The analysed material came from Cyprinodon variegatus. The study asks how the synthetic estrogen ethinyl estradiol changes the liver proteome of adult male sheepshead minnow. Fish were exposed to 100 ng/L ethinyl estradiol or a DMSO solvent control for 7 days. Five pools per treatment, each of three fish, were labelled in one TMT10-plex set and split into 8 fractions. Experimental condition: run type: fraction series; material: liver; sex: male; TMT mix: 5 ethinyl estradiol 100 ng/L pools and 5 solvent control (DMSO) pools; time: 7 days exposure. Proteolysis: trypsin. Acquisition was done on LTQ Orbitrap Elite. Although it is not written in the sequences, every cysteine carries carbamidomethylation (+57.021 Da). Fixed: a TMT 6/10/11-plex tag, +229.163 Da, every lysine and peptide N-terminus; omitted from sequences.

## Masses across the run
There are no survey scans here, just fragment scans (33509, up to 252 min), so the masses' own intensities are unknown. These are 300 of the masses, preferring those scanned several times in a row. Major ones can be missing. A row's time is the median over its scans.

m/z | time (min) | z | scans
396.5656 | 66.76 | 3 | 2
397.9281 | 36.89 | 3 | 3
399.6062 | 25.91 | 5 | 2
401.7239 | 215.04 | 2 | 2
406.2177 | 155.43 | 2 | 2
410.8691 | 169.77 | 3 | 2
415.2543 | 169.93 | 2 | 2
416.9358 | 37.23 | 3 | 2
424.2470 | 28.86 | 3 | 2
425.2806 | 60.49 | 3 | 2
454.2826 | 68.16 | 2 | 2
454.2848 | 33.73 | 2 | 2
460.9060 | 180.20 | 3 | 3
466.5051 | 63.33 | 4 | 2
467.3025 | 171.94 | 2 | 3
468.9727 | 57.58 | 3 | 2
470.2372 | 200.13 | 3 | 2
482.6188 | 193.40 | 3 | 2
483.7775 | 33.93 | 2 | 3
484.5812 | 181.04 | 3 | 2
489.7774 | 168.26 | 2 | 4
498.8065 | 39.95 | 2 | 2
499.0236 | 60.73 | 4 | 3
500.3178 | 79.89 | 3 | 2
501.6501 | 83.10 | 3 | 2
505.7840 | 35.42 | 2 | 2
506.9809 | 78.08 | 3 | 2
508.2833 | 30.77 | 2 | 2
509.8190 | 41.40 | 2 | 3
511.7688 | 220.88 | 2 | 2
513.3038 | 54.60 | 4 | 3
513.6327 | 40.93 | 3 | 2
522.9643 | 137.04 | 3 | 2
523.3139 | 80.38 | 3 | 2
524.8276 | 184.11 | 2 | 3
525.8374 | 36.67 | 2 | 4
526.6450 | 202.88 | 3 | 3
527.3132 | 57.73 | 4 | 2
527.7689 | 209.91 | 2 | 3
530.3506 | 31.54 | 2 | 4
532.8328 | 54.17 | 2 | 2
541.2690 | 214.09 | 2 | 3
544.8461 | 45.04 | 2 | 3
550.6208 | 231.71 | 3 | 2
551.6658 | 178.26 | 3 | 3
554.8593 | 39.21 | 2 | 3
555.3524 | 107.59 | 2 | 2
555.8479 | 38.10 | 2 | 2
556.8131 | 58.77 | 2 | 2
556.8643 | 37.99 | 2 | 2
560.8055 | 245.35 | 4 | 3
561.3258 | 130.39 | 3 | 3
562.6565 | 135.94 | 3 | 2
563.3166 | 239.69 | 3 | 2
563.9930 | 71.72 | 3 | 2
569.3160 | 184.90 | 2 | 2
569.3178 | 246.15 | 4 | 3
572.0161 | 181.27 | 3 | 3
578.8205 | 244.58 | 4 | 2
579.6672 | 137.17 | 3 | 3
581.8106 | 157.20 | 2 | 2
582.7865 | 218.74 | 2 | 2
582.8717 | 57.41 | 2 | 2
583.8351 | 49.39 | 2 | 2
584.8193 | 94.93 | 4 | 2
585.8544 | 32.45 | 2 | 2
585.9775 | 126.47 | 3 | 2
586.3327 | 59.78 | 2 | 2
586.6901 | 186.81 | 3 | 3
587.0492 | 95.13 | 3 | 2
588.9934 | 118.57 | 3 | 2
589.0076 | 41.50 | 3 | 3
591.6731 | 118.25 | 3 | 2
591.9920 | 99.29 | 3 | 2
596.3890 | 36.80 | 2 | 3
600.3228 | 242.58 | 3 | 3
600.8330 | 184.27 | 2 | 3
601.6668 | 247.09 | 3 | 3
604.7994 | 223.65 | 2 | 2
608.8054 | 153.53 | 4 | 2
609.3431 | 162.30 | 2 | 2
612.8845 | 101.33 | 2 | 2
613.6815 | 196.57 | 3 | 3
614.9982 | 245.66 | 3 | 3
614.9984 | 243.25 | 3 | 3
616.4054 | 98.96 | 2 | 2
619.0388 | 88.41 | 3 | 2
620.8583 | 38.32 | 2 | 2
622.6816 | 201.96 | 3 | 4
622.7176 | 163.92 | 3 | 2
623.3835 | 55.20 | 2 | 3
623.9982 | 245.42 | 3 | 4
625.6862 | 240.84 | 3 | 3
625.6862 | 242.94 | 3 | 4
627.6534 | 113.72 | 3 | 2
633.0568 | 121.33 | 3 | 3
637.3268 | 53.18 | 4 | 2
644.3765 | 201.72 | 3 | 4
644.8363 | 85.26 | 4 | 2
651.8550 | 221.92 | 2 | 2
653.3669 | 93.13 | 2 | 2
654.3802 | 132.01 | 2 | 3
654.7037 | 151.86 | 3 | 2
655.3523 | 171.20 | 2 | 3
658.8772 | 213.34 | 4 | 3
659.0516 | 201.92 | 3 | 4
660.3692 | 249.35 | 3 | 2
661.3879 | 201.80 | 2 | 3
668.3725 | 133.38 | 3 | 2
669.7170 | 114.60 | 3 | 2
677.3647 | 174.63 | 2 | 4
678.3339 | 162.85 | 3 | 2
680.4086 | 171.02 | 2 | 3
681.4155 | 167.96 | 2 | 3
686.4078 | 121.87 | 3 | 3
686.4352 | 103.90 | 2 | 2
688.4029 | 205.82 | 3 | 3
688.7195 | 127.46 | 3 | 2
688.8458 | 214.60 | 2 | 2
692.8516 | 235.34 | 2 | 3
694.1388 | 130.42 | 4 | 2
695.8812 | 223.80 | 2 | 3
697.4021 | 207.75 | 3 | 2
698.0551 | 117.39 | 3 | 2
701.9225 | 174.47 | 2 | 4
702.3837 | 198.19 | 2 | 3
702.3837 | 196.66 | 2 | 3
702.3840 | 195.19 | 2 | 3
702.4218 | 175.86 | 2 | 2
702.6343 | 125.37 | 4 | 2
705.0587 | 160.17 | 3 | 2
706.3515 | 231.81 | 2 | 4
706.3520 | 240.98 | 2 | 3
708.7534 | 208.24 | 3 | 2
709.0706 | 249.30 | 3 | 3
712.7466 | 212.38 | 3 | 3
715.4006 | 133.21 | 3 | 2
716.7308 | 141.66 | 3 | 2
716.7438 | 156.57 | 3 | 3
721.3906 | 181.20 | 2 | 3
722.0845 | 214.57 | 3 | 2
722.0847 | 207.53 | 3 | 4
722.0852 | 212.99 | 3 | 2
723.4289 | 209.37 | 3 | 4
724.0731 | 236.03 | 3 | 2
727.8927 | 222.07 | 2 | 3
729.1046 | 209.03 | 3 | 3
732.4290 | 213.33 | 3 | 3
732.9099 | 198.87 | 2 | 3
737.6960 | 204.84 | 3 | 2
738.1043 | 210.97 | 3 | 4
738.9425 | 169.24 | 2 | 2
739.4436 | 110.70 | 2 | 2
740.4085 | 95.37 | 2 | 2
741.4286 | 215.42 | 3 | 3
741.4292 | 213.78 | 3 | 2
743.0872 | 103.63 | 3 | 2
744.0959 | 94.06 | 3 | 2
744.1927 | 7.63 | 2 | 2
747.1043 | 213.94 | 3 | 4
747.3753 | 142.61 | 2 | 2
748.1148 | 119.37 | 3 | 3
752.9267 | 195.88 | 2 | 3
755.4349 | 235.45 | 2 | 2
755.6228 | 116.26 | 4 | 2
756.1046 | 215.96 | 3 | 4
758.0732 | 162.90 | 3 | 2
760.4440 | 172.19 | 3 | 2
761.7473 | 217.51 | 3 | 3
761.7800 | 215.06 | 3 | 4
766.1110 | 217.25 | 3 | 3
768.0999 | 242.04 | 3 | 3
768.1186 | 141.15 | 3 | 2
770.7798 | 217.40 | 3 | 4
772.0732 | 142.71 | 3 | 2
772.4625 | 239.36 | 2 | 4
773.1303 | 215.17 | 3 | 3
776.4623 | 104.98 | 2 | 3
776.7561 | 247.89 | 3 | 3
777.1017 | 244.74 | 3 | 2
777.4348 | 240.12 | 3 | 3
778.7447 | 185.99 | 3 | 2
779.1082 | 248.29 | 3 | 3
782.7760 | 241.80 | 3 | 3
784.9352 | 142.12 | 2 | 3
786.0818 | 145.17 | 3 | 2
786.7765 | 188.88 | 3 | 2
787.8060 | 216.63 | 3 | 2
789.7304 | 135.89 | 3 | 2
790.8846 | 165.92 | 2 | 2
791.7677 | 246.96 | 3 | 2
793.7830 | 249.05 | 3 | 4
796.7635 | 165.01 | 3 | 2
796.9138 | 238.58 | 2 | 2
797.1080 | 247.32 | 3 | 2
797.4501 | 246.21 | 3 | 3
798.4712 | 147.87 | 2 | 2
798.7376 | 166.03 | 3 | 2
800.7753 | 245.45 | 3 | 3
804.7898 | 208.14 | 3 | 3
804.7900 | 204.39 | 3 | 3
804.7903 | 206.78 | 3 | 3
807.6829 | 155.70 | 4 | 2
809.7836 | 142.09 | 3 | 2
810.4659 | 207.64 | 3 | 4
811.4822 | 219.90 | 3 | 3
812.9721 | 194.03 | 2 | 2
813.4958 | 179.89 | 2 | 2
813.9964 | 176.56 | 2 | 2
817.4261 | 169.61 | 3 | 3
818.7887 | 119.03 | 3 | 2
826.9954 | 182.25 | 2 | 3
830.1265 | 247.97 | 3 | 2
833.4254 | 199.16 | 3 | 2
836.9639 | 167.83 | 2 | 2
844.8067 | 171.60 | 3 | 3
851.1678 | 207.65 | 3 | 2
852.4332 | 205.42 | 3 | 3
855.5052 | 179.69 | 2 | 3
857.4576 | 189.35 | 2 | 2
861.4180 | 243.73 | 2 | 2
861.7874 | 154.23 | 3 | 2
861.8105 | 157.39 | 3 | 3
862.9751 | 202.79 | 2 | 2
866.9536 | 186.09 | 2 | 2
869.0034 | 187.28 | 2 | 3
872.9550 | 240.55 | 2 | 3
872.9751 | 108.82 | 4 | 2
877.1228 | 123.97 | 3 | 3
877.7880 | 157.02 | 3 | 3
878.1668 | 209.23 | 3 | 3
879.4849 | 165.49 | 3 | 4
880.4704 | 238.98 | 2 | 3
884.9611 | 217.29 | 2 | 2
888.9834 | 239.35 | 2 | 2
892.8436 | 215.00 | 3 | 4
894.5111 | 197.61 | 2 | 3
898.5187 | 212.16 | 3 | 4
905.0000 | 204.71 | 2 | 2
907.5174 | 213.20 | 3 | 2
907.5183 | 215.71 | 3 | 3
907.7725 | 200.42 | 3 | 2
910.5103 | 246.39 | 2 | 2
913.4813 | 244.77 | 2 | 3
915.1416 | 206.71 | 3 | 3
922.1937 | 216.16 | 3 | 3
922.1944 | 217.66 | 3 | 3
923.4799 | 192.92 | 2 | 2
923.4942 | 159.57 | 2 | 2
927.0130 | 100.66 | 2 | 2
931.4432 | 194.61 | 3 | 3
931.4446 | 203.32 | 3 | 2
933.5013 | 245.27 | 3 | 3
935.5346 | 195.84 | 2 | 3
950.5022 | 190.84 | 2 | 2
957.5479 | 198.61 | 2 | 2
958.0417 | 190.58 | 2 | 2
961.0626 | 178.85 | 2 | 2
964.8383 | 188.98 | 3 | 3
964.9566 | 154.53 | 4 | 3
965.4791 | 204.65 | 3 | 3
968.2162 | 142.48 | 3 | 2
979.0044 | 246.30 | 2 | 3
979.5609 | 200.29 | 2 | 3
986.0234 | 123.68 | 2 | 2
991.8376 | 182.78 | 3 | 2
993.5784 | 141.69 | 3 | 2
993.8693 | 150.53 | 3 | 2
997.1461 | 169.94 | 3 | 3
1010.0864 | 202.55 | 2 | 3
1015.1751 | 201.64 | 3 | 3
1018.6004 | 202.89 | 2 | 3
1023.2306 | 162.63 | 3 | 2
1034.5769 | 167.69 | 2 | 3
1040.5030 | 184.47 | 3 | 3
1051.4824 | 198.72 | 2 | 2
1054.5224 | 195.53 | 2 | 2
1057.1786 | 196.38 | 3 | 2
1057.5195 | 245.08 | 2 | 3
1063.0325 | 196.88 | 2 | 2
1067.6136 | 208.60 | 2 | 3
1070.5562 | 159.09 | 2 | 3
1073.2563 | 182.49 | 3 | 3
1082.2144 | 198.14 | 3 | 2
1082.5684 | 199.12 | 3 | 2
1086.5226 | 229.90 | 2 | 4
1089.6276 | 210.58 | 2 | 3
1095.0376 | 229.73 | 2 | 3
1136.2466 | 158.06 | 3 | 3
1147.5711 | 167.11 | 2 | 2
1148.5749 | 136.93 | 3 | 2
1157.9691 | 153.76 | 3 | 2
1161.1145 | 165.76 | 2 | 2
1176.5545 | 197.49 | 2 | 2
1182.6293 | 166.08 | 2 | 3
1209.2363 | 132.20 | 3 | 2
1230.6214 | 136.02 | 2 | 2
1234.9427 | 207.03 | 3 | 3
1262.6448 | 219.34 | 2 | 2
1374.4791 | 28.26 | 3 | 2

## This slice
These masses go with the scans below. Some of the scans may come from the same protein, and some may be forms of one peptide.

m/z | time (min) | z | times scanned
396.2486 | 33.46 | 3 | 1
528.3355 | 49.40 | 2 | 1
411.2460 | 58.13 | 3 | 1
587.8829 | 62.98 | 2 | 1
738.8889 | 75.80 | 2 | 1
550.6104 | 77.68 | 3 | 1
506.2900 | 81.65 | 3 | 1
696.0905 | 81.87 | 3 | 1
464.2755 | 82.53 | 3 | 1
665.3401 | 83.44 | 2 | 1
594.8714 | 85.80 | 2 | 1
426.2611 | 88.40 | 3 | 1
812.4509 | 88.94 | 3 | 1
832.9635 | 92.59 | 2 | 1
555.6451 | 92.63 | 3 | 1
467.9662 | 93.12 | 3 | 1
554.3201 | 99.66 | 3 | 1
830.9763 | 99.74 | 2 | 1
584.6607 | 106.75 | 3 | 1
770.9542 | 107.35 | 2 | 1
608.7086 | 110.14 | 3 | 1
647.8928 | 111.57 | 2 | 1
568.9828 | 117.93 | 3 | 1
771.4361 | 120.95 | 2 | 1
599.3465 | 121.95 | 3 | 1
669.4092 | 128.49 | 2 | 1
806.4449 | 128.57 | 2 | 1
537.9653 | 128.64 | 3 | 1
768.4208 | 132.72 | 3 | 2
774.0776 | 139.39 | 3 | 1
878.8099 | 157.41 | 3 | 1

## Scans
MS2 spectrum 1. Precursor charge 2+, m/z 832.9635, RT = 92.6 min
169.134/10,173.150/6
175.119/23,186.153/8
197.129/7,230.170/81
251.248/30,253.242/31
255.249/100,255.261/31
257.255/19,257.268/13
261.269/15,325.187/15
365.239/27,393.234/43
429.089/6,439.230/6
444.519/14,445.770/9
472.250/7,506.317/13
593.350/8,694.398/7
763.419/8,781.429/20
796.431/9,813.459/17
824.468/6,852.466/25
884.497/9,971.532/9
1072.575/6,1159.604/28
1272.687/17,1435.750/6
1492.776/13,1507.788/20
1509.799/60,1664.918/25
Labelled peaks: 175.119 -> y1 +R, 813.459 -> y7, 884.497 -> y8 +A, 971.532 -> y9 +S, 1072.575 -> y10 +T, 1159.604 -> y11 +S, 1272.687 -> y12 +I, 393.234 -> b1 +Y, 506.317 -> b2 +I, 593.350 -> b3 +S, 694.398 -> b4 +T, 781.429 -> b5 +S, 852.466 -> b6 +A, 472.250 -> y4-NH3, 796.431 -> y7-NH3, 763.419 -> b5-H2O, 365.239 -> a1, 824.468 -> a6, 1664.918 -> parent, 325.187 -> internal PVQ, 439.230 -> internal PVQN, 230.170 -> intact tag
Candidates:
1) YISTSAPVQNSLR, probability 99%
From: ATP-citrate synthase (A0A3Q2CBX8)

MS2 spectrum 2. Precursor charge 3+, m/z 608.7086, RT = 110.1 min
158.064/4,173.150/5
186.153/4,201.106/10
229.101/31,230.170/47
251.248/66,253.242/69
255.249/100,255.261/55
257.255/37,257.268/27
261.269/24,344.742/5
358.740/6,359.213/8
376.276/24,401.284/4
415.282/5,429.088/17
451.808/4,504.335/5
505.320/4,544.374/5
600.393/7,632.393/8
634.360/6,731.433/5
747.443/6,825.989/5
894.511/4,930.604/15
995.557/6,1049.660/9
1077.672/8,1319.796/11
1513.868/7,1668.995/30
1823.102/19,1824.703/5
Labelled peaks: 376.276 -> y1 +K, 505.320 -> y2 +E, 634.360 -> y3 +E, 747.443 -> y4 +L, 894.511 -> y5 +F, 995.557 -> y6 +T, 359.213 -> b1 +E, 358.740 -> b2++ +K, 415.282 -> b3++ +L, 930.604 -> b4 +T, 1077.672 -> b5 +F, 1319.796 -> b7 +LE, 230.170 -> intact tag
Candidates:
1) EKLTFLEEK, probability 90%
From: Dipeptidyl peptidase 3 (A0A3Q2E713)

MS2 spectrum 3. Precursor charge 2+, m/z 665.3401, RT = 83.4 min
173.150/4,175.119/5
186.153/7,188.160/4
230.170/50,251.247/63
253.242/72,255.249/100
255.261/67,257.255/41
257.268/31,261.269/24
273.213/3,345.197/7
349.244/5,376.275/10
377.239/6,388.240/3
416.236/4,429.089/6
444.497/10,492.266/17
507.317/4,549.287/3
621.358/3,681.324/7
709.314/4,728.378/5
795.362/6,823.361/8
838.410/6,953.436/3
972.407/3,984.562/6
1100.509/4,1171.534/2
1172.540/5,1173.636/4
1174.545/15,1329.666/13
Labelled peaks: 376.275 -> y1 +K, 507.317 -> y2 +M, 621.358 -> y3 +N, 838.410 -> y5 +GC, 953.436 -> y6 +D, 377.239 -> b1 +F, 492.266 -> b2 +D, 549.287 -> b3 +G, 709.314 -> b4 +C, 823.361 -> b5 +N, 349.244 -> a1, 681.324 -> a4, 795.362 -> a5, 1329.666 -> parent, 230.170 -> intact tag
Candidates:
1) FDGCNMK, probability 90%
From: Alpha-galactosidase (A0A3Q2CEZ1)

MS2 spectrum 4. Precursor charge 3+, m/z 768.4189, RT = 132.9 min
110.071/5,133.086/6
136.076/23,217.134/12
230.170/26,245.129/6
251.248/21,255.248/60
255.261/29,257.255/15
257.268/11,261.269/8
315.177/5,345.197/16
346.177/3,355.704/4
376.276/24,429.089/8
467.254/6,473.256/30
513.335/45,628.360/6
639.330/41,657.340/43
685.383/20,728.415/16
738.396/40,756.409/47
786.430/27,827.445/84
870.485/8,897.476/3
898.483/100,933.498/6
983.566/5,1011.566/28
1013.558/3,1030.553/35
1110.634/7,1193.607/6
Labelled peaks: 376.276 -> y1 +K, 513.335 -> y2 +H, 628.360 -> y3 +D, 685.383 -> y4 +G, 786.430 -> y5 +T, 933.498 -> y6 +F, 467.254 -> y6++, 1030.553 -> y7 +P, 1193.607 -> y8 +Y, 345.197 -> b1 +D, 473.256 -> b2 +Q, 657.340 -> b4 +PS, 756.409 -> b5 +V, 827.445 -> b6 +A, 898.483 -> b7 +A, 1011.566 -> b8 +I, 1110.634 -> b9 +V, 639.330 -> b4-H2O, 738.396 -> b5-H2O, 728.415 -> a5, 870.485 -> a7, 983.566 -> a8, 217.134 -> internal PF-CO, 245.129 -> internal PF, 346.177 -> internal PFT, 110.071 -> imm. H, 136.076 -> imm. Y, 230.170 -> intact tag
Candidates:
1) DQPSVAAIVYPFTGDHK, probability 99%
From: ATP-citrate synthase (A0A3Q2CBX8)

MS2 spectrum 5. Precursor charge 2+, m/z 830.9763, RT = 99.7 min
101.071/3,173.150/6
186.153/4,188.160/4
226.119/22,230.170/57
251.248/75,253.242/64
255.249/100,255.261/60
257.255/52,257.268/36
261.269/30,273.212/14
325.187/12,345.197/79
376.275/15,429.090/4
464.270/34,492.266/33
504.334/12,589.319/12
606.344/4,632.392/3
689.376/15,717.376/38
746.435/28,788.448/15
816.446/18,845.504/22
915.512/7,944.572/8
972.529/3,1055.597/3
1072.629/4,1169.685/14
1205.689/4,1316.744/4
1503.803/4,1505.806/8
Labelled peaks: 376.275 -> y1 +K, 504.334 -> y2 +Q, 632.392 -> y3 +Q, 746.435 -> y5 +GG, 845.504 -> y6 +V, 944.572 -> y7 +V, 1072.629 -> y8 +Q, 1169.685 -> y9 +P, 1316.744 -> y10 +F, 345.197 -> b1 +D, 492.266 -> b2 +F, 589.319 -> b3 +P, 717.376 -> b4 +Q, 816.446 -> b5 +V, 915.512 -> b6 +V, 972.529 -> b7 +G, 1055.597 -> y8-NH3, 464.270 -> a2, 788.448 -> a5, 325.187 -> internal PQV, 101.071 -> imm. Q, 230.170 -> intact tag
Candidates:
1) DFPQVVGGQQK, probability 99%
From: Mitochondrial carrier homolog 2 (A0A3Q2E5F9)

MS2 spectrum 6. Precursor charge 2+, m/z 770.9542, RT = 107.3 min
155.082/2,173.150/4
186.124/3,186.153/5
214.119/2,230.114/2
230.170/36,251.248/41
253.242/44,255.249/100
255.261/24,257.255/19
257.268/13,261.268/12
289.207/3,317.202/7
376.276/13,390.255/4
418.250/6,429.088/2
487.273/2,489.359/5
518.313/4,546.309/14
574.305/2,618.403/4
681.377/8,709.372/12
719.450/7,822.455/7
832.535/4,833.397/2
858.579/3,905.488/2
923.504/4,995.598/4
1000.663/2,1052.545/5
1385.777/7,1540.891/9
Labelled peaks: 376.276 -> y1 +K, 489.359 -> y2 +L, 618.403 -> y3 +E, 719.450 -> y4 +T, 832.535 -> y5 +L, 995.598 -> y6 +Y, 317.202 -> b1 +S, 418.250 -> b2 +T, 546.309 -> b3 +Q, 709.372 -> b4 +Y, 822.455 -> b5 +L, 923.504 -> b6 +T, 1052.545 -> b7 +E, 905.488 -> b6-H2O, 289.207 -> a1, 390.255 -> a2, 518.313 -> a3, 681.377 -> a4, 1540.891 -> parent, 230.170 -> intact tag
Candidates:
1) STQYLTELK, probability 99%
From: Apolipoprotein Eb (A0A3Q2DAB1)

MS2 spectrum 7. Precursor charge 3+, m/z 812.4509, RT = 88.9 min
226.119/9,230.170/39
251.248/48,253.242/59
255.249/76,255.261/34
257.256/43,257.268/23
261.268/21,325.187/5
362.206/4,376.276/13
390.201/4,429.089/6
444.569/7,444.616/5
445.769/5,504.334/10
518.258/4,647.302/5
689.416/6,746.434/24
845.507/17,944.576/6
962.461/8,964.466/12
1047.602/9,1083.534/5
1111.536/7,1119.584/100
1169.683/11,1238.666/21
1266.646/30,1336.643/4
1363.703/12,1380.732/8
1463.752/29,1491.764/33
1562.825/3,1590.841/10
Compared with scan 5, the neutral mass is about 774.39 Da heavier. Shared peaks include that scan's y1, y2, y5, y6, y7 and y9. Shifted by that mass: scan 5's b1 to 1119.584 (b5 here), b2 to 1266.646 (b6 here), b3 to 1363.703 (b7 here), b4 to 1491.764 (b8 here), b5 to 1590.841 (b9 here).
Labelled peaks: 376.276 -> y1 +K, 504.334 -> y2 +Q, 689.416 -> y4 +GQ, 746.434 -> y5 +G, 845.507 -> y6 +V, 944.576 -> y7 +V, 1169.683 -> y9 +PQ, 390.201 -> b1 +C, 518.258 -> b2 +Q, 647.302 -> b3 +E, 1119.584 -> b5 +KD, 1266.646 -> b6 +F, 1363.703 -> b7 +P, 1491.764 -> b8 +Q, 1590.841 -> b9 +V, 362.206 -> a1, 1238.666 -> a6, 325.187 -> internal PQV, 230.170 -> intact tag
Candidates:
1) CQEKDFPQVVGGQQK, probability 99%
From: Mitochondrial carrier homolog 2 (A0A3Q2E5F9)

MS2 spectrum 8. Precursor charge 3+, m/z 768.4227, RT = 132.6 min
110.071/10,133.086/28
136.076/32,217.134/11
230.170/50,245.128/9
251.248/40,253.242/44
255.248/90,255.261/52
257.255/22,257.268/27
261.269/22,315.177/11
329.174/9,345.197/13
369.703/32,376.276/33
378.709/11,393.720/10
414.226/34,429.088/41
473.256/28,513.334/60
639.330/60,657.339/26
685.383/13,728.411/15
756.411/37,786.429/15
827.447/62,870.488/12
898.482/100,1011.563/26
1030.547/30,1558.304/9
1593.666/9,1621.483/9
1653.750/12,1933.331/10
The same precursor as scan 4 and at about the same time. Recurring here: scan 4's b6, b7, b8, y1, y2, y4, y5 and y7.
Labelled peaks: 376.276 -> y1 +K, 513.334 -> y2 +H, 685.383 -> y4 +GD, 786.429 -> y5 +T, 393.720 -> y5++, 1030.547 -> y7 +PF, 345.197 -> b1 +D, 473.256 -> b2 +Q, 657.339 -> b4 +PS, 756.411 -> b5 +V, 827.447 -> b6 +A, 898.482 -> b7 +A, 1011.563 -> b8 +I, 639.330 -> b4-H2O, 728.411 -> a5, 870.488 -> a7, 217.134 -> internal PF-CO, 245.128 -> internal PF, 110.071 -> imm. H, 136.076 -> imm. Y, 230.170 -> intact tag
Candidates:
1) DQPSVAAIVYPFTGDHK, probability 99%
From: ATP-citrate synthase (A0A3Q2CBX8)

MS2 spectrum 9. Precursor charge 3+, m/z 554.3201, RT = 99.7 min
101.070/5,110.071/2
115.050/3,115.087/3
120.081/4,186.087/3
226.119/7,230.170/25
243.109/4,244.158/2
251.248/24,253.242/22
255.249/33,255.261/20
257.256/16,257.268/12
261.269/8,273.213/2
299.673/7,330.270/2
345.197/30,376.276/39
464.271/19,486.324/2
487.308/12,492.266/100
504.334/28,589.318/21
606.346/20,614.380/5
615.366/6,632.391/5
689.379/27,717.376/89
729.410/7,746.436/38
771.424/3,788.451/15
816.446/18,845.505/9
The same neutral mass as scan 5, in a different charge state and at about the same time. The peaks in common include scan 5's b3, b4, b5, y1, y2, y3, y5 and y6.
Labelled peaks: 376.276 -> y1 +K, 504.334 -> y2 +Q, 632.391 -> y3 +Q, 746.436 -> y5 +GG, 845.505 -> y6 +V, 345.197 -> b1 +D, 492.266 -> b2 +F, 589.318 -> b3 +P, 717.376 -> b4 +Q, 816.446 -> b5 +V, 486.324 -> y2-H2O, 487.308 -> y2-NH3, 244.158 -> y2-NH3++, 614.380 -> y3-H2O, 615.366 -> y3-NH3, 729.410 -> y5-NH3, 464.271 -> a2, 689.379 -> a4, 788.451 -> a5, 115.050 -> internal GG, 186.087 -> internal GQ, 226.119 -> internal PQ, 243.109 -> internal GGQ, 101.070 -> imm. Q, 120.081 -> imm. F, 230.170 -> intact tag
Candidates:
1) DFPQVVGGQQK, probability 99%
From: Mitochondrial carrier homolog 2 (A0A3Q2E5F9)

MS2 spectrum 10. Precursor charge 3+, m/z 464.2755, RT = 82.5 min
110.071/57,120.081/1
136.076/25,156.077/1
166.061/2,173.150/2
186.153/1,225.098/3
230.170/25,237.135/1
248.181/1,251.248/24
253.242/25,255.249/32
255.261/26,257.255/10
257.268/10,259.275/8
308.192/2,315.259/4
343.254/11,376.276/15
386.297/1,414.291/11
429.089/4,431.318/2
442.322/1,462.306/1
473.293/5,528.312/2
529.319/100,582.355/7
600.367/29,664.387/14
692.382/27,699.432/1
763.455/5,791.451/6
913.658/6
Labelled peaks: 376.276 -> y1 +K, 600.367 -> y3 +HS, 699.432 -> y4 +V, 343.254 -> b1 +L, 414.291 -> b2 +A, 529.319 -> b3 +D, 692.382 -> b4 +Y, 791.451 -> b5 +V, 582.355 -> y3-H2O, 315.259 -> a1, 386.297 -> a2, 664.387 -> a4, 763.455 -> a5, 225.098 -> internal HS, 237.135 -> internal VH, 110.071 -> imm. H, 136.076 -> imm. Y, 230.170 -> intact tag
Candidates:
1) LADYVHSK, probability 99%
From: Alpha-galactosidase (A0A3Q2CEZ1)

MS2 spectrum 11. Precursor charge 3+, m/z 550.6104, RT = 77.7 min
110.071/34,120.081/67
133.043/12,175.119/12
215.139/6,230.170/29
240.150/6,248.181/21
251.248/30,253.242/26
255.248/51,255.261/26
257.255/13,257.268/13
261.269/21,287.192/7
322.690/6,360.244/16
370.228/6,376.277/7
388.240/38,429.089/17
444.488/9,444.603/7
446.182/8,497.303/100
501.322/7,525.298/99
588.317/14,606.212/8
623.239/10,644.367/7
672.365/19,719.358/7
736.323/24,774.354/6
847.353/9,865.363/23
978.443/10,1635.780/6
Labelled peaks: 175.119 -> y1 +R, 623.239 -> y4 +CCQ, 736.323 -> y5 +L, 865.363 -> y6 +E, 978.443 -> y7 +I, 287.192 -> b1 +G, 388.240 -> b2 +T, 525.298 -> b3 +H, 672.365 -> b4 +F, 446.182 -> y3-NH3, 606.212 -> y4-NH3, 847.353 -> y6-H2O, 370.228 -> b2-H2O, 360.244 -> a2, 497.303 -> a3, 644.367 -> a4, 110.071 -> imm. H, 120.081 -> imm. F, 133.043 -> imm. C(cam), 230.170 -> intact tag
Candidates:
1) GTHFIELCCQR, probability 99%
From: Methylcrotonoyl-CoA carboxylase beta chain, mitochondrial (A0A3Q2CWN8)

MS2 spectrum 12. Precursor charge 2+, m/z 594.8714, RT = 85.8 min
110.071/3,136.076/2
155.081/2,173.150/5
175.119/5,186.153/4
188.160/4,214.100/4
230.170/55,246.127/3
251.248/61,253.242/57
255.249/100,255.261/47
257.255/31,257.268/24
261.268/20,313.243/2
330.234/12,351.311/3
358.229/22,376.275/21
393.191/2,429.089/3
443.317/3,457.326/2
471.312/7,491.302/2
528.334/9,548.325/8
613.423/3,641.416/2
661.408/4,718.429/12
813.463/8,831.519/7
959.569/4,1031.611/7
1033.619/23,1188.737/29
Labelled peaks: 376.275 -> y1 +K, 491.302 -> y2 +D, 548.325 -> y3 +G, 661.408 -> y4 +L, 718.429 -> y5 +G, 831.519 -> y6 +L, 358.229 -> b1 +Q, 471.312 -> b2 +L, 528.334 -> b3 +G, 641.416 -> b4 +L, 813.463 -> b6 +GD, 330.234 -> a1, 443.317 -> a2, 613.423 -> a4, 1188.737 -> parent, 230.170 -> intact tag
Candidates:
1) QLGLGDK, probability 99%
From: Dipeptidyl peptidase 3 (A0A3Q2E713)

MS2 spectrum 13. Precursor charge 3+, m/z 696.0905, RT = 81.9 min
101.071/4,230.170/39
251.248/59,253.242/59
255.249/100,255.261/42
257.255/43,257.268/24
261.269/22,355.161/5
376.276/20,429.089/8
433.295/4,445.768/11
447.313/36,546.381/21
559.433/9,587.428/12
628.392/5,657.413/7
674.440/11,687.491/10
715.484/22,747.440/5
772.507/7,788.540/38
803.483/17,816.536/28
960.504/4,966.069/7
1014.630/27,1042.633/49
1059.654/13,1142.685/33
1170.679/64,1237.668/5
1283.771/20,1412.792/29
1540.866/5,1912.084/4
Labelled peaks: 376.276 -> y1 +K, 447.313 -> y2 +A, 546.381 -> y3 +V, 674.440 -> y4 +Q, 803.483 -> y5 +E, 587.428 -> b1 +K, 715.484 -> b2 +Q, 816.536 -> b3 +T, 1042.633 -> b5 +PE, 1170.679 -> b6 +Q, 1283.771 -> b7 +L, 1540.866 -> b9 +EQ, 657.413 -> y4-NH3, 559.433 -> a1, 687.491 -> a2, 788.540 -> a3, 1014.630 -> a5, 355.161 -> internal PEQ, 101.071 -> imm. Q, 230.170 -> intact tag
Candidates:
1) KQTPEQLEQVAK, probability 99%
From: Dipeptidyl peptidase 3 (A0A3Q2E713)

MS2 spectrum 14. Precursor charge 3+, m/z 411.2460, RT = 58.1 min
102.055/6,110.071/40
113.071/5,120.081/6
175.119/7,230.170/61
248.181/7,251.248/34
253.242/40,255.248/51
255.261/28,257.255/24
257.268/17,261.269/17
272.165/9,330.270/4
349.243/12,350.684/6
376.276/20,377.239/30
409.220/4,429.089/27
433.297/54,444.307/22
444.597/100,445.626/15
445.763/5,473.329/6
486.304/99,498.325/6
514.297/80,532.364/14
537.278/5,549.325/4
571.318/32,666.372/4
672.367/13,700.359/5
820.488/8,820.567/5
Labelled peaks: 376.276 -> y1 +K, 433.297 -> y2 +G, 532.364 -> y3 +V, 377.239 -> b1 +F, 514.297 -> b2 +H, 571.318 -> b3 +G, 700.359 -> b4 +E, 350.684 -> b4++, 349.243 -> a1, 486.304 -> a2, 672.367 -> a4, 102.055 -> imm. E, 110.071 -> imm. H, 120.081 -> imm. F, 230.170 -> intact tag
Candidates:
1) FHGEVGK, probability 99%
From: Golgi-associated, gamma adaptin ear containing, ARF binding protein 1 (A0A3Q2E3E2)

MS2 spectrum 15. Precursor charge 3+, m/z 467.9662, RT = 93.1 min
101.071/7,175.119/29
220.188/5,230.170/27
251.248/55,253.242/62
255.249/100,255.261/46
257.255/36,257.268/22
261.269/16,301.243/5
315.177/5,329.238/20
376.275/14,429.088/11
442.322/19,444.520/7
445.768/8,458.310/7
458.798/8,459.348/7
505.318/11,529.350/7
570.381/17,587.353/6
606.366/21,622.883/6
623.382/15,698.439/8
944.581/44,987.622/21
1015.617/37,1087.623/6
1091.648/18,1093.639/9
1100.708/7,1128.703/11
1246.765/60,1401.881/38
Labelled peaks: 175.119 -> y1 +R, 458.310 -> y4 +ALV, 587.353 -> y5 +E, 529.350 -> y7++ +KL, 944.581 -> b4, 1015.617 -> b5 +A, 1128.703 -> b6 +L, 987.622 -> a5, 1100.708 -> a6, 1401.881 -> parent, 230.170 -> intact tag
Candidates:
1) DKLEALVR, probability 99%
From: Dipeptidyl peptidase 3 (A0A3Q2E713)

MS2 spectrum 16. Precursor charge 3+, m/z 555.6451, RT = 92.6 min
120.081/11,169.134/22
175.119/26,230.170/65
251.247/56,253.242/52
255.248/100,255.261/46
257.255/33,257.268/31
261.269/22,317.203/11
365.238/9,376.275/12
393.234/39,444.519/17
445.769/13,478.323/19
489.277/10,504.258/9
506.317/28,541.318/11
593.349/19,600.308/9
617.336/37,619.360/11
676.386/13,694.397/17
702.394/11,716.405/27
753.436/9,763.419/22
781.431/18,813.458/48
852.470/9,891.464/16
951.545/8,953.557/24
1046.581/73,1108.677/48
The same neutral mass as scan 1, in a different charge state and at about the same time. Shared peaks include scan 1's b1, b2, b3, b4, b5, b6, y1 and y7.
Labelled peaks: 175.119 -> y1 +R, 489.277 -> y4 +NSL, 617.336 -> y5 +Q, 716.405 -> y6 +V, 813.458 -> y7 +P, 393.234 -> b1 +Y, 506.317 -> b2 +I, 593.349 -> b3 +S, 694.397 -> b4 +T, 781.431 -> b5 +S, 852.470 -> b6 +A, 600.308 -> y5-NH3, 676.386 -> b4-H2O, 763.419 -> b5-H2O, 365.238 -> a1, 478.323 -> a2, 753.436 -> a5, 230.170 -> intact tag
Candidates:
1) YISTSAPVQNSLR, probability 99%
From: ATP-citrate synthase (A0A3Q2CBX8)

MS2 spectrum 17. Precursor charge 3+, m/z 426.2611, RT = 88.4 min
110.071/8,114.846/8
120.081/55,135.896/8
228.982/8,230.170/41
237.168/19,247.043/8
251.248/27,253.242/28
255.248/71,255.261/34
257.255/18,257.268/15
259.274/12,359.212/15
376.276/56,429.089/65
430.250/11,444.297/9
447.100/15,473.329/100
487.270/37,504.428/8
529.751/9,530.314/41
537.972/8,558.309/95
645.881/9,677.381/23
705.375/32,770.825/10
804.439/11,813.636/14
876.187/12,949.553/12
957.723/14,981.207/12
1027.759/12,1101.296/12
Labelled peaks: 376.276 -> y1 +K, 473.329 -> y2 +P, 237.168 -> y2++, 359.212 -> b1 +E, 430.250 -> b2 +A, 487.270 -> b3 +G, 558.309 -> b4 +A, 705.375 -> b5 +F, 804.439 -> b6 +V, 530.314 -> a4, 677.381 -> a5, 120.081 -> imm. F, 230.170 -> intact tag
Candidates:
1) EAGAFVPK, probability 99%
From: ATP-citrate synthase (A0A3Q2CBX8)

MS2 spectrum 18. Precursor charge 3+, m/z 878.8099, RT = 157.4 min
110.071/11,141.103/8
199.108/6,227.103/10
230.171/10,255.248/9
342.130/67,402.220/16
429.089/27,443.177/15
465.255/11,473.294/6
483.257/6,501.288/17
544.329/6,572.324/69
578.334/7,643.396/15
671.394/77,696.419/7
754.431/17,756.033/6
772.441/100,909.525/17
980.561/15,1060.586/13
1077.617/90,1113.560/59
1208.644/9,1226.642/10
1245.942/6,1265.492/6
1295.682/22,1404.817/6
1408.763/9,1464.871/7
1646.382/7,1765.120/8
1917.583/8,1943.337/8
Labelled peaks: 696.419 -> y6, 909.525 -> y9 +GGV, 980.561 -> y10 +A, 1077.617 -> y11 +P, 1208.644 -> y12 +M, 1295.682 -> y13 +S, 1408.763 -> y14 +L, 402.220 -> b2 +GD, 501.288 -> b3 +V, 572.324 -> b4 +A, 671.394 -> b5 +V, 772.441 -> b6 +T, 1113.560 -> b9 +PED, 1226.642 -> b10 +L, 465.255 -> y4-NH3, 578.334 -> y5-NH3, 1060.586 -> y11-NH3, 754.431 -> b6-H2O, 473.294 -> a3, 544.329 -> a4, 643.396 -> a5, 199.108 -> internal TP, 227.103 -> internal PE, 342.130 -> internal PED, 443.177 -> internal TPED, 483.257 -> internal PAGGVT, 110.071 -> imm. H, 230.171 -> intact tag
Candidates:
1) GDVAVTPEDLLSMPAGGVTLHGLR, probability 99%
From: malate synthase (A0A3Q2C8C9)

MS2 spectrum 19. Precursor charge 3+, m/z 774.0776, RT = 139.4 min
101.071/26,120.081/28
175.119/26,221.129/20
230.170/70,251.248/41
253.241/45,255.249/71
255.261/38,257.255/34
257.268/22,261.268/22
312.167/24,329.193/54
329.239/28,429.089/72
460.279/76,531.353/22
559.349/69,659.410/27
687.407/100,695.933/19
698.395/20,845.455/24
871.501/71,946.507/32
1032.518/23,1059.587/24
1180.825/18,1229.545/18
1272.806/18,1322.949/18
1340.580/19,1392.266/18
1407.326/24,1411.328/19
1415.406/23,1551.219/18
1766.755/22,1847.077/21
Labelled peaks: 175.119 -> y1 +R, 329.193 -> y3 +PG, 698.395 -> y6 +IQQ, 845.455 -> y7 +F, 946.507 -> y8 +T, 1059.587 -> y9 +L, 329.239 -> b1 +V, 460.279 -> b2 +M, 559.349 -> b3 +V, 687.407 -> b4 +Q, 1032.518 -> b7 +TED, 312.167 -> y3-NH3, 531.353 -> a3, 659.410 -> a4, 101.071 -> imm. Q, 120.081 -> imm. F, 230.170 -> intact tag
Candidates:
1) VMVQTEDQTLTFIQQPGR, probability 99%
From: ER membrane protein complex subunit 1 (A0A3Q2C949)

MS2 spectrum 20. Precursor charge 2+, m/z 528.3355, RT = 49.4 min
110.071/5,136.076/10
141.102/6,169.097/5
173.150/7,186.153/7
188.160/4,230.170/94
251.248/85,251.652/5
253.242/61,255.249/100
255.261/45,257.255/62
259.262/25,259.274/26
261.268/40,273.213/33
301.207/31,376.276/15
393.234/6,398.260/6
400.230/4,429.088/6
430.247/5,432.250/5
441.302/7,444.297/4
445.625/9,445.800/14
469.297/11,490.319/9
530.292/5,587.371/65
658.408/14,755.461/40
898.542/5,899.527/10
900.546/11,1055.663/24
Labelled peaks: none made
Candidates: no reliable match

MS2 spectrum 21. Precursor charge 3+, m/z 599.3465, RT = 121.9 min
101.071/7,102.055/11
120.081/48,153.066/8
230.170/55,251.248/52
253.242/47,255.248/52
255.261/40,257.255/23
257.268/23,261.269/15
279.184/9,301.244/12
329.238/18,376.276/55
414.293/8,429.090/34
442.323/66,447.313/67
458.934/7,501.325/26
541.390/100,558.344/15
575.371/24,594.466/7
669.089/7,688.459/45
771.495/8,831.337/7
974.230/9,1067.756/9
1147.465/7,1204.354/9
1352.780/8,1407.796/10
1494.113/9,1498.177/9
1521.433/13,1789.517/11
Labelled peaks: 376.276 -> y1 +K, 447.313 -> y2 +A, 575.371 -> y3 +Q, 329.238 -> b1 +V, 442.323 -> b2 +L, 541.390 -> b3 +V, 688.459 -> b4 +F, 558.344 -> y3-NH3, 771.495 -> b5-H2O, 301.244 -> a1, 101.071 -> imm. Q, 102.055 -> imm. E, 120.081 -> imm. F, 230.170 -> intact tag
Candidates:
1) VLVFTEDSTQAK, probability 99%
From: Large ribosomal subunit protein uL1m (A0A3Q2DH28)

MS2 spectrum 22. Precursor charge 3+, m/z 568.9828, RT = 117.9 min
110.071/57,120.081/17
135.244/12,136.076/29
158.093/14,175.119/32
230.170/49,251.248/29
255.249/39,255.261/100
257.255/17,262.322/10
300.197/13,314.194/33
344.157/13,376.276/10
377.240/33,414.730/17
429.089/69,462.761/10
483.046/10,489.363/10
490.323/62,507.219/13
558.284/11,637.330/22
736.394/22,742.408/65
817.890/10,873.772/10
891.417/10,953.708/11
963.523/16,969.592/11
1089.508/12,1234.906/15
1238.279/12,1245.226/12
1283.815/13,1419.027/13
Labelled peaks: 175.119 -> y1 +R, 637.330 -> y5, 736.394 -> y6 +V, 963.523 -> y8 +NI, 377.240 -> b1 +F, 490.323 -> b2 +L, 314.194 -> b3++ +H, 742.408 -> b4 +D, 158.093 -> y1-NH3, 344.157 -> y3-NH3, 507.219 -> y4-NH3, 110.071 -> imm. H, 120.081 -> imm. F, 136.076 -> imm. Y, 230.170 -> intact tag
Candidates:
1) FLHDNIVLYADR, probability 99%
From: 5-phosphohydroxy-L-lysine phospho-lyase (A0A3Q2DCD9)

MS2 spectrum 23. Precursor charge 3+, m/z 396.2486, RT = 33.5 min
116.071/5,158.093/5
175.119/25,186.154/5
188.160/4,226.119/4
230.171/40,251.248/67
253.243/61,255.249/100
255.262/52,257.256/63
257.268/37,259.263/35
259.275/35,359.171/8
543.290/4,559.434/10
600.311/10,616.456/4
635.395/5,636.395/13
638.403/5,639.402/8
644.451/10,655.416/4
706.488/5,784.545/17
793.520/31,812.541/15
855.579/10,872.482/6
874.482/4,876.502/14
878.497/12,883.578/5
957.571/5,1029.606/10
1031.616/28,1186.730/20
Labelled peaks: 175.119 -> y1 +R, 543.290 -> y5, 600.311 -> y6 +G, 644.451 -> b2 +KG, 812.541 -> b4 +PA, 883.578 -> b5 +A, 158.093 -> y1-NH3, 559.434 -> a1, 616.456 -> a2, 784.545 -> a4, 855.579 -> a5, 1186.730 -> parent, 230.171 -> intact tag
Candidates:
1) KGPAAER, probability 90%
From: Si:ch211-156l18.7 (A0A3Q2EF51)

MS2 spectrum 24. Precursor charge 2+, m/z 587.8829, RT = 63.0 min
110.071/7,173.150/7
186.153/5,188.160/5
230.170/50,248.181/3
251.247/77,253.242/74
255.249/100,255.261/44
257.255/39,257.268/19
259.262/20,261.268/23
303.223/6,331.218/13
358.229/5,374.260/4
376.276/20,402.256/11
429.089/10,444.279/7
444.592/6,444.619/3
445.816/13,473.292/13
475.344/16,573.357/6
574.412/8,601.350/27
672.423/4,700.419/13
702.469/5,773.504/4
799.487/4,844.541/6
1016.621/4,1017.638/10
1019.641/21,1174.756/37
Labelled peaks: 376.276 -> y1 +K, 475.344 -> y2 +V, 574.412 -> y3 +V, 702.469 -> y4 +Q, 773.504 -> y5 +A, 844.541 -> y6 +A, 331.218 -> b1 +T, 402.256 -> b2 +A, 473.292 -> b3 +A, 601.350 -> b4 +Q, 700.419 -> b5 +V, 799.487 -> b6 +V, 303.223 -> a1, 374.260 -> a2, 573.357 -> a4, 672.423 -> a5, 1174.756 -> parent, 230.170 -> intact tag
Candidates:
1) TAAQVVK, probability 99%
From: 5-phosphohydroxy-L-lysine phospho-lyase (A0A3Q2DCD9)

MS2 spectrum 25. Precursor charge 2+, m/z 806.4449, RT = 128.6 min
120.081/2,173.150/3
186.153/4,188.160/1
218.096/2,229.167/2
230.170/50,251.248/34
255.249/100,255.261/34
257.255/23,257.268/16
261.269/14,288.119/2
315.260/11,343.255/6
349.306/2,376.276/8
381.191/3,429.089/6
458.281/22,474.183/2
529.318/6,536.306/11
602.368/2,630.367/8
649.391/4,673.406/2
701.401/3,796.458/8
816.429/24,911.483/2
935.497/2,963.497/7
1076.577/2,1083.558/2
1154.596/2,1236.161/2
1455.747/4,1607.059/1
Labelled peaks: 376.276 -> y1 +K, 536.306 -> y2 +C, 649.391 -> y3 +I, 796.458 -> y4 +F, 911.483 -> y5 +D, 1154.596 -> y8 +ATA, 343.255 -> b1 +I, 458.281 -> b2 +D, 529.318 -> b3 +A, 630.367 -> b4 +T, 701.401 -> b5 +A, 816.429 -> b6 +D, 963.497 -> b7 +F, 1076.577 -> b8 +I, 315.260 -> a1, 602.368 -> a4, 673.406 -> a5, 935.497 -> a7, 288.119 -> internal DAT, 120.081 -> imm. F, 230.170 -> intact tag
Candidates:
1) IDATADFICK, probability 99%
From: ATP-citrate synthase (A0A3Q2CBX8)

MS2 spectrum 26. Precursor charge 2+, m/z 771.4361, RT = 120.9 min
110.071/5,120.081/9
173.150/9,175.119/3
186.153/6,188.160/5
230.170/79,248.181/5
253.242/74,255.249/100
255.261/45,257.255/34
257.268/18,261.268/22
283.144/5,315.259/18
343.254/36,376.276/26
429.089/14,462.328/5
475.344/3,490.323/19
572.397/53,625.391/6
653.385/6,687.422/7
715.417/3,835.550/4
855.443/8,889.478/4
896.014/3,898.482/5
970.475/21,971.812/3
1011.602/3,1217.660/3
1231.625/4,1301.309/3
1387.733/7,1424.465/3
Labelled peaks: 376.276 -> y1 +K, 475.344 -> y2 +V, 572.397 -> y3 +P, 687.422 -> y4 +D, 889.478 -> y6 +SD, 343.254 -> b1 +L, 490.323 -> b2 +F, 653.385 -> b3 +Y, 855.443 -> b5 +SD, 970.475 -> b6 +D, 315.259 -> a1, 462.328 -> a2, 625.391 -> a3, 120.081 -> imm. F, 230.170 -> intact tag
Candidates:
1) LFYSDDPVK, probability 99%
From: 5-phosphohydroxy-L-lysine phospho-lyase (A0A3Q2DCD9)

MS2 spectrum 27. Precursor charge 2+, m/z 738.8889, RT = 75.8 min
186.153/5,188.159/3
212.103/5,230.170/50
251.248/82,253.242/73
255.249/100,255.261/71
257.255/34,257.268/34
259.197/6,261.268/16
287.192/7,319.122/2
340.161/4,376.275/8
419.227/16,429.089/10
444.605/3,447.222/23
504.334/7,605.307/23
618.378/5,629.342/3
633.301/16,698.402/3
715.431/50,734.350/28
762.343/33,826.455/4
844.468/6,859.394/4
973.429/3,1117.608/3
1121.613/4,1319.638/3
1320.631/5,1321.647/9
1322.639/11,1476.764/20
Labelled peaks: 376.275 -> y1 +K, 504.334 -> y2 +Q, 618.378 -> y3 +N, 715.431 -> y4 +P, 844.468 -> y5 +E, 287.192 -> b1 +G, 447.222 -> b2 +C, 633.301 -> b3 +W, 762.343 -> b4 +E, 859.394 -> b5 +P, 698.402 -> y4-NH3, 826.455 -> y5-H2O, 259.197 -> a1, 419.227 -> a2, 605.307 -> a3, 734.350 -> a4, 1476.764 -> parent, 340.161 -> internal PNQ, 230.170 -> intact tag
Candidates:
1) GCWEPNQK, probability 99%
From: Adipocyte plasma membrane-associated protein (A0A3Q2DY95)

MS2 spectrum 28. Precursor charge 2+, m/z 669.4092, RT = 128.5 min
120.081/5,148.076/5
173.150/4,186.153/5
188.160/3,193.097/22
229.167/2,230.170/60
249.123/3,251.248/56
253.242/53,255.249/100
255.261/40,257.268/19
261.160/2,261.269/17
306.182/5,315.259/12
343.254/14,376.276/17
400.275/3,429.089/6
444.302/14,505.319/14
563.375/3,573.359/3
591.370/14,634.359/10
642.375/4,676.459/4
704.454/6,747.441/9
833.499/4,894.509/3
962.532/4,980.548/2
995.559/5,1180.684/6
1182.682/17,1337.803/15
Compared with scan 2, the neutral mass is about 486.30 Da lighter. Shared peaks include that scan's y1, y2, y3, y4, y5 and y6. Shifted by that mass: that scan's b4 to 444.302 (b2 here), b5 to 591.370 (b3 here), b7 to 833.499 (b5 here).
Labelled peaks: 376.276 -> y1 +K, 505.319 -> y2 +E, 634.359 -> y3 +E, 747.441 -> y4 +L, 894.509 -> y5 +F, 995.559 -> y6 +T, 343.254 -> b1 +L, 444.302 -> b2 +T, 591.370 -> b3 +F, 704.454 -> b4 +L, 833.499 -> b5 +E, 962.532 -> b6 +E, 573.359 -> b3-H2O, 315.259 -> a1, 563.375 -> a3, 676.459 -> a4, 1337.803 -> parent, 120.081 -> imm. F, 230.170 -> intact tag
Candidates:
1) LTFLEEK, probability 99%
From: Dipeptidyl peptidase 3 (A0A3Q2E713)

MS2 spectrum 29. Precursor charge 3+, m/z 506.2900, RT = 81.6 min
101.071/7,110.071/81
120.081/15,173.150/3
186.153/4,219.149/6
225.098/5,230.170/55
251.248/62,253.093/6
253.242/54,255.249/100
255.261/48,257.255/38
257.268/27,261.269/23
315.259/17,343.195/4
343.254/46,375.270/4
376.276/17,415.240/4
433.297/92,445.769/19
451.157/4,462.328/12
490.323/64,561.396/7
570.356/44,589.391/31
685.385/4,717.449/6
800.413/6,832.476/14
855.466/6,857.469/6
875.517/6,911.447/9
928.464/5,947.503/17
Labelled peaks: 376.276 -> y1 +K, 433.297 -> y2 +G, 570.356 -> y3 +H, 685.385 -> y4 +D, 343.195 -> y4++, 800.413 -> y5 +D, 928.464 -> y6 +Q, 343.254 -> b1 +L, 490.323 -> b2 +F, 589.391 -> b3 +V, 717.449 -> b4 +Q, 832.476 -> b5 +D, 947.503 -> b6 +D, 911.447 -> y6-NH3, 315.259 -> a1, 462.328 -> a2, 561.396 -> a3, 225.098 -> internal DH-CO, 253.093 -> internal DH, 101.071 -> imm. Q, 110.071 -> imm. H, 120.081 -> imm. F, 230.170 -> intact tag
Candidates:
1) LFVQDDHGK, probability 99%
From: Dipeptidyl peptidase 3 (A0A3Q2E713)

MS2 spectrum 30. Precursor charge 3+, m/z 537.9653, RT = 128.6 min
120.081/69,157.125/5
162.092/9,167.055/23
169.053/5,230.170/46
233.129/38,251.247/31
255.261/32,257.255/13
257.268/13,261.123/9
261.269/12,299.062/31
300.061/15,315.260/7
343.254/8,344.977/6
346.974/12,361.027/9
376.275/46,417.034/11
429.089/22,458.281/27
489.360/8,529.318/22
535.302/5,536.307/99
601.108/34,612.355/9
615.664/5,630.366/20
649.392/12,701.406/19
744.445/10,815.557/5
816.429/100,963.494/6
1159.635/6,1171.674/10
The same neutral mass as scan 25, at another charge and at about the same time. The peaks in common include scan 25's b3, b4, b5, b6, b7, y1, y2 and y3.
Labelled peaks: 376.275 -> y1 +K, 536.307 -> y2 +C, 649.392 -> y3 +I, 343.254 -> b1 +I, 458.281 -> b2 +D, 529.318 -> b3 +A, 630.366 -> b4 +T, 701.406 -> b5 +A, 816.429 -> b6 +D, 963.494 -> b7 +F, 612.355 -> b4-H2O, 315.260 -> a1, 120.081 -> imm. F, 230.170 -> intact tag
Candidates:
1) IDATADFICK, probability 99%
From: ATP-citrate synthase (A0A3Q2CBX8)

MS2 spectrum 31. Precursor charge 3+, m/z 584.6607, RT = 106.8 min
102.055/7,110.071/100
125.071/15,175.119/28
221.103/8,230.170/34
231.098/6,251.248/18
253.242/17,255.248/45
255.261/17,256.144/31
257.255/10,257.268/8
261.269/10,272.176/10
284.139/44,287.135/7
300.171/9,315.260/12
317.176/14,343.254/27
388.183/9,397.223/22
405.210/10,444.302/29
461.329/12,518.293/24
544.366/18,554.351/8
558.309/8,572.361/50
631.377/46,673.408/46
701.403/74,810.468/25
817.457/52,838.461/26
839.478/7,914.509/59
Labelled peaks: 175.119 -> y1 +R, 405.210 -> y3 +TE, 518.293 -> y4 +L, 631.377 -> y5 +L, 817.457 -> y6 +W, 914.509 -> y7 +P, 343.254 -> b1 +L, 444.302 -> b2 +T, 572.361 -> b3 +Q, 701.403 -> b4 +E, 838.461 -> b5 +H, 287.135 -> y2-NH3, 388.183 -> y3-NH3, 554.351 -> b3-H2O, 315.260 -> a1, 544.366 -> a3, 673.408 -> a4, 810.468 -> a5, 231.098 -> internal TE, 256.144 -> internal PW-CO, 272.176 -> internal WL-CO, 284.139 -> internal PW, 300.171 -> internal WL, 397.223 -> internal PWL, 102.055 -> imm. E, 110.071 -> imm. H, 230.170 -> intact tag
Candidates:
1) LTQEHPWLLTER, probability 99%
From: ATP-citrate synthase (A0A3Q2CBX8)

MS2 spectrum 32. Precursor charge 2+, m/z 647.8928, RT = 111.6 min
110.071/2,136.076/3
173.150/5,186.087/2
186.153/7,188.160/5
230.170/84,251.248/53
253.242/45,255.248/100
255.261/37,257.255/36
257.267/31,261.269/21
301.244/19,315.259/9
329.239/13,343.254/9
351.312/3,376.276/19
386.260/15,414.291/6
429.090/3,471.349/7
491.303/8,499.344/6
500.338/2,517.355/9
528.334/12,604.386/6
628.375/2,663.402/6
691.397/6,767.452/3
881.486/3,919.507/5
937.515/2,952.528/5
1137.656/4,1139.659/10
Labelled peaks: 376.276 -> y1 +K, 491.303 -> y2 +D, 604.386 -> y3 +L, 767.452 -> y4 +Y, 881.486 -> y5 +N, 952.528 -> y6 +A, 343.254 -> b1 +L, 414.291 -> b2 +A, 528.334 -> b3 +N, 691.397 -> b4 +Y, 919.507 -> b6 +LD, 315.259 -> a1, 500.338 -> a3, 663.402 -> a4, 136.076 -> imm. Y, 230.170 -> intact tag
Candidates:
1) LANYLDK, probability 99%
From: Si:ch211-156l18.7 (A0A3Q2EF51)

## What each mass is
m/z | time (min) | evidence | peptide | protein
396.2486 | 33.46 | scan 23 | KGPAAER | Si:ch211-156l18.7 (A0A3Q2EF51)
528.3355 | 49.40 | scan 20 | unlabelled | -
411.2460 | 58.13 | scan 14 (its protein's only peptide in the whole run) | FHGEVGK | Golgi-associated, gamma adaptin ear containing, ARF binding protein 1 (A0A3Q2E3E2) (rests on one peptide)
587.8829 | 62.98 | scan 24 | TAAQVVK | 5-phosphohydroxy-L-lysine phospho-lyase (A0A3Q2DCD9)
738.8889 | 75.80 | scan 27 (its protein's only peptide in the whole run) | GCWEPNQK | Adipocyte plasma membrane-associated protein (A0A3Q2DY95) (rests on one peptide)
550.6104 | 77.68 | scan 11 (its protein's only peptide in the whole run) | GTHFIELCCQR | Methylcrotonoyl-CoA carboxylase beta chain, mitochondrial (A0A3Q2CWN8) (rests on one peptide)
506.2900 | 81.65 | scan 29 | LFVQDDHGK | Dipeptidyl peptidase 3 (A0A3Q2E713)
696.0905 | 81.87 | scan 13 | KQTPEQLEQVAK | Dipeptidyl peptidase 3 (A0A3Q2E713)
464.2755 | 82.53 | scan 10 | LADYVHSK | Alpha-galactosidase (A0A3Q2CEZ1)
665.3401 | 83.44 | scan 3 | FDGCNMK | Alpha-galactosidase (A0A3Q2CEZ1)
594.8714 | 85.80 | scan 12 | QLGLGDK | Dipeptidyl peptidase 3 (A0A3Q2E713)
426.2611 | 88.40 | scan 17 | EAGAFVPK | ATP-citrate synthase (A0A3Q2CBX8)
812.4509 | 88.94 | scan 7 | CQEKDFPQVVGGQQK | Mitochondrial carrier homolog 2 (A0A3Q2E5F9)
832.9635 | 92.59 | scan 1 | YISTSAPVQNSLR | ATP-citrate synthase (A0A3Q2CBX8)
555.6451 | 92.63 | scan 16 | YISTSAPVQNSLR | ATP-citrate synthase (A0A3Q2CBX8)
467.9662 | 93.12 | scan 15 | DKLEALVR | Dipeptidyl peptidase 3 (A0A3Q2E713)
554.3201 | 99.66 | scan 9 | DFPQVVGGQQK | Mitochondrial carrier homolog 2 (A0A3Q2E5F9)
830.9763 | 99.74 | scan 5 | DFPQVVGGQQK | Mitochondrial carrier homolog 2 (A0A3Q2E5F9)
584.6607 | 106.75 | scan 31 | LTQEHPWLLTER | ATP-citrate synthase (A0A3Q2CBX8)
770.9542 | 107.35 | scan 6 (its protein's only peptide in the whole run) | STQYLTELK | Apolipoprotein Eb (A0A3Q2DAB1) (rests on one peptide)
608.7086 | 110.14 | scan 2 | EKLTFLEEK | Dipeptidyl peptidase 3 (A0A3Q2E713)
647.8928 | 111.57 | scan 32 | LANYLDK | Si:ch211-156l18.7 (A0A3Q2EF51)
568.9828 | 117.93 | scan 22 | FLHDNIVLYADR | 5-phosphohydroxy-L-lysine phospho-lyase (A0A3Q2DCD9)
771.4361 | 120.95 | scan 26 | LFYSDDPVK | 5-phosphohydroxy-L-lysine phospho-lyase (A0A3Q2DCD9)
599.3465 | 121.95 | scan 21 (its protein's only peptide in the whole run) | VLVFTEDSTQAK | Large ribosomal subunit protein uL1m (A0A3Q2DH28) (rests on one peptide)
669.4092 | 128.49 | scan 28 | LTFLEEK | Dipeptidyl peptidase 3 (A0A3Q2E713)
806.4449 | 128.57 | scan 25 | IDATADFICK | ATP-citrate synthase (A0A3Q2CBX8)
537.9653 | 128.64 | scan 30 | IDATADFICK | ATP-citrate synthase (A0A3Q2CBX8)
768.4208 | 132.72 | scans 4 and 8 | DQPSVAAIVYPFTGDHK | ATP-citrate synthase (A0A3Q2CBX8)
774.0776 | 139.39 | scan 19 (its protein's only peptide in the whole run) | VMVQTEDQTLTFIQQPGR | ER membrane protein complex subunit 1 (A0A3Q2C949) (rests on one peptide)
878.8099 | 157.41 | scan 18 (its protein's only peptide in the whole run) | GDVAVTPEDLLSMPAGGVTLHGLR | malate synthase (A0A3Q2C8C9) (rests on one peptide)

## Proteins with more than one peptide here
- Scans 1, 4, 8, 16, 17, 25, 30 and 31: 5 peptides of ATP-citrate synthase (A0A3Q2CBX8). These scans cover residues 18-30, 43-54, 221-230, 523-539 and 782-789 of its 1102 residues.
- Scans 2, 12, 13, 15, 28 and 29: 6 peptides of Dipeptidyl peptidase 3 (A0A3Q2E713). These scans cover residues 69-80, 121-128, 160-166, 421-429 and 459-467 of its 726 residues.
- Scans 3 and 10: 2 peptides of Alpha-galactosidase (A0A3Q2CEZ1). These scans cover residues 109-116 and 158-164 of its 420 residues.
- Scans 5, 7 and 9: 2 peptides of Mitochondrial carrier homolog 2 (A0A3Q2E5F9). These scans cover residues 95-109 of its 301 residues.
- Scans 22, 24 and 26: 3 peptides of 5-phosphohydroxy-L-lysine phospho-lyase (A0A3Q2DCD9). These scans cover residues 25-33, 84-95 and 384-390 of its 449 residues.
- Scans 23 and 32: 2 peptides of Si:ch211-156l18.7 (A0A3Q2EF51). These scans cover residues 74-80 and 102-108 of its 373 residues.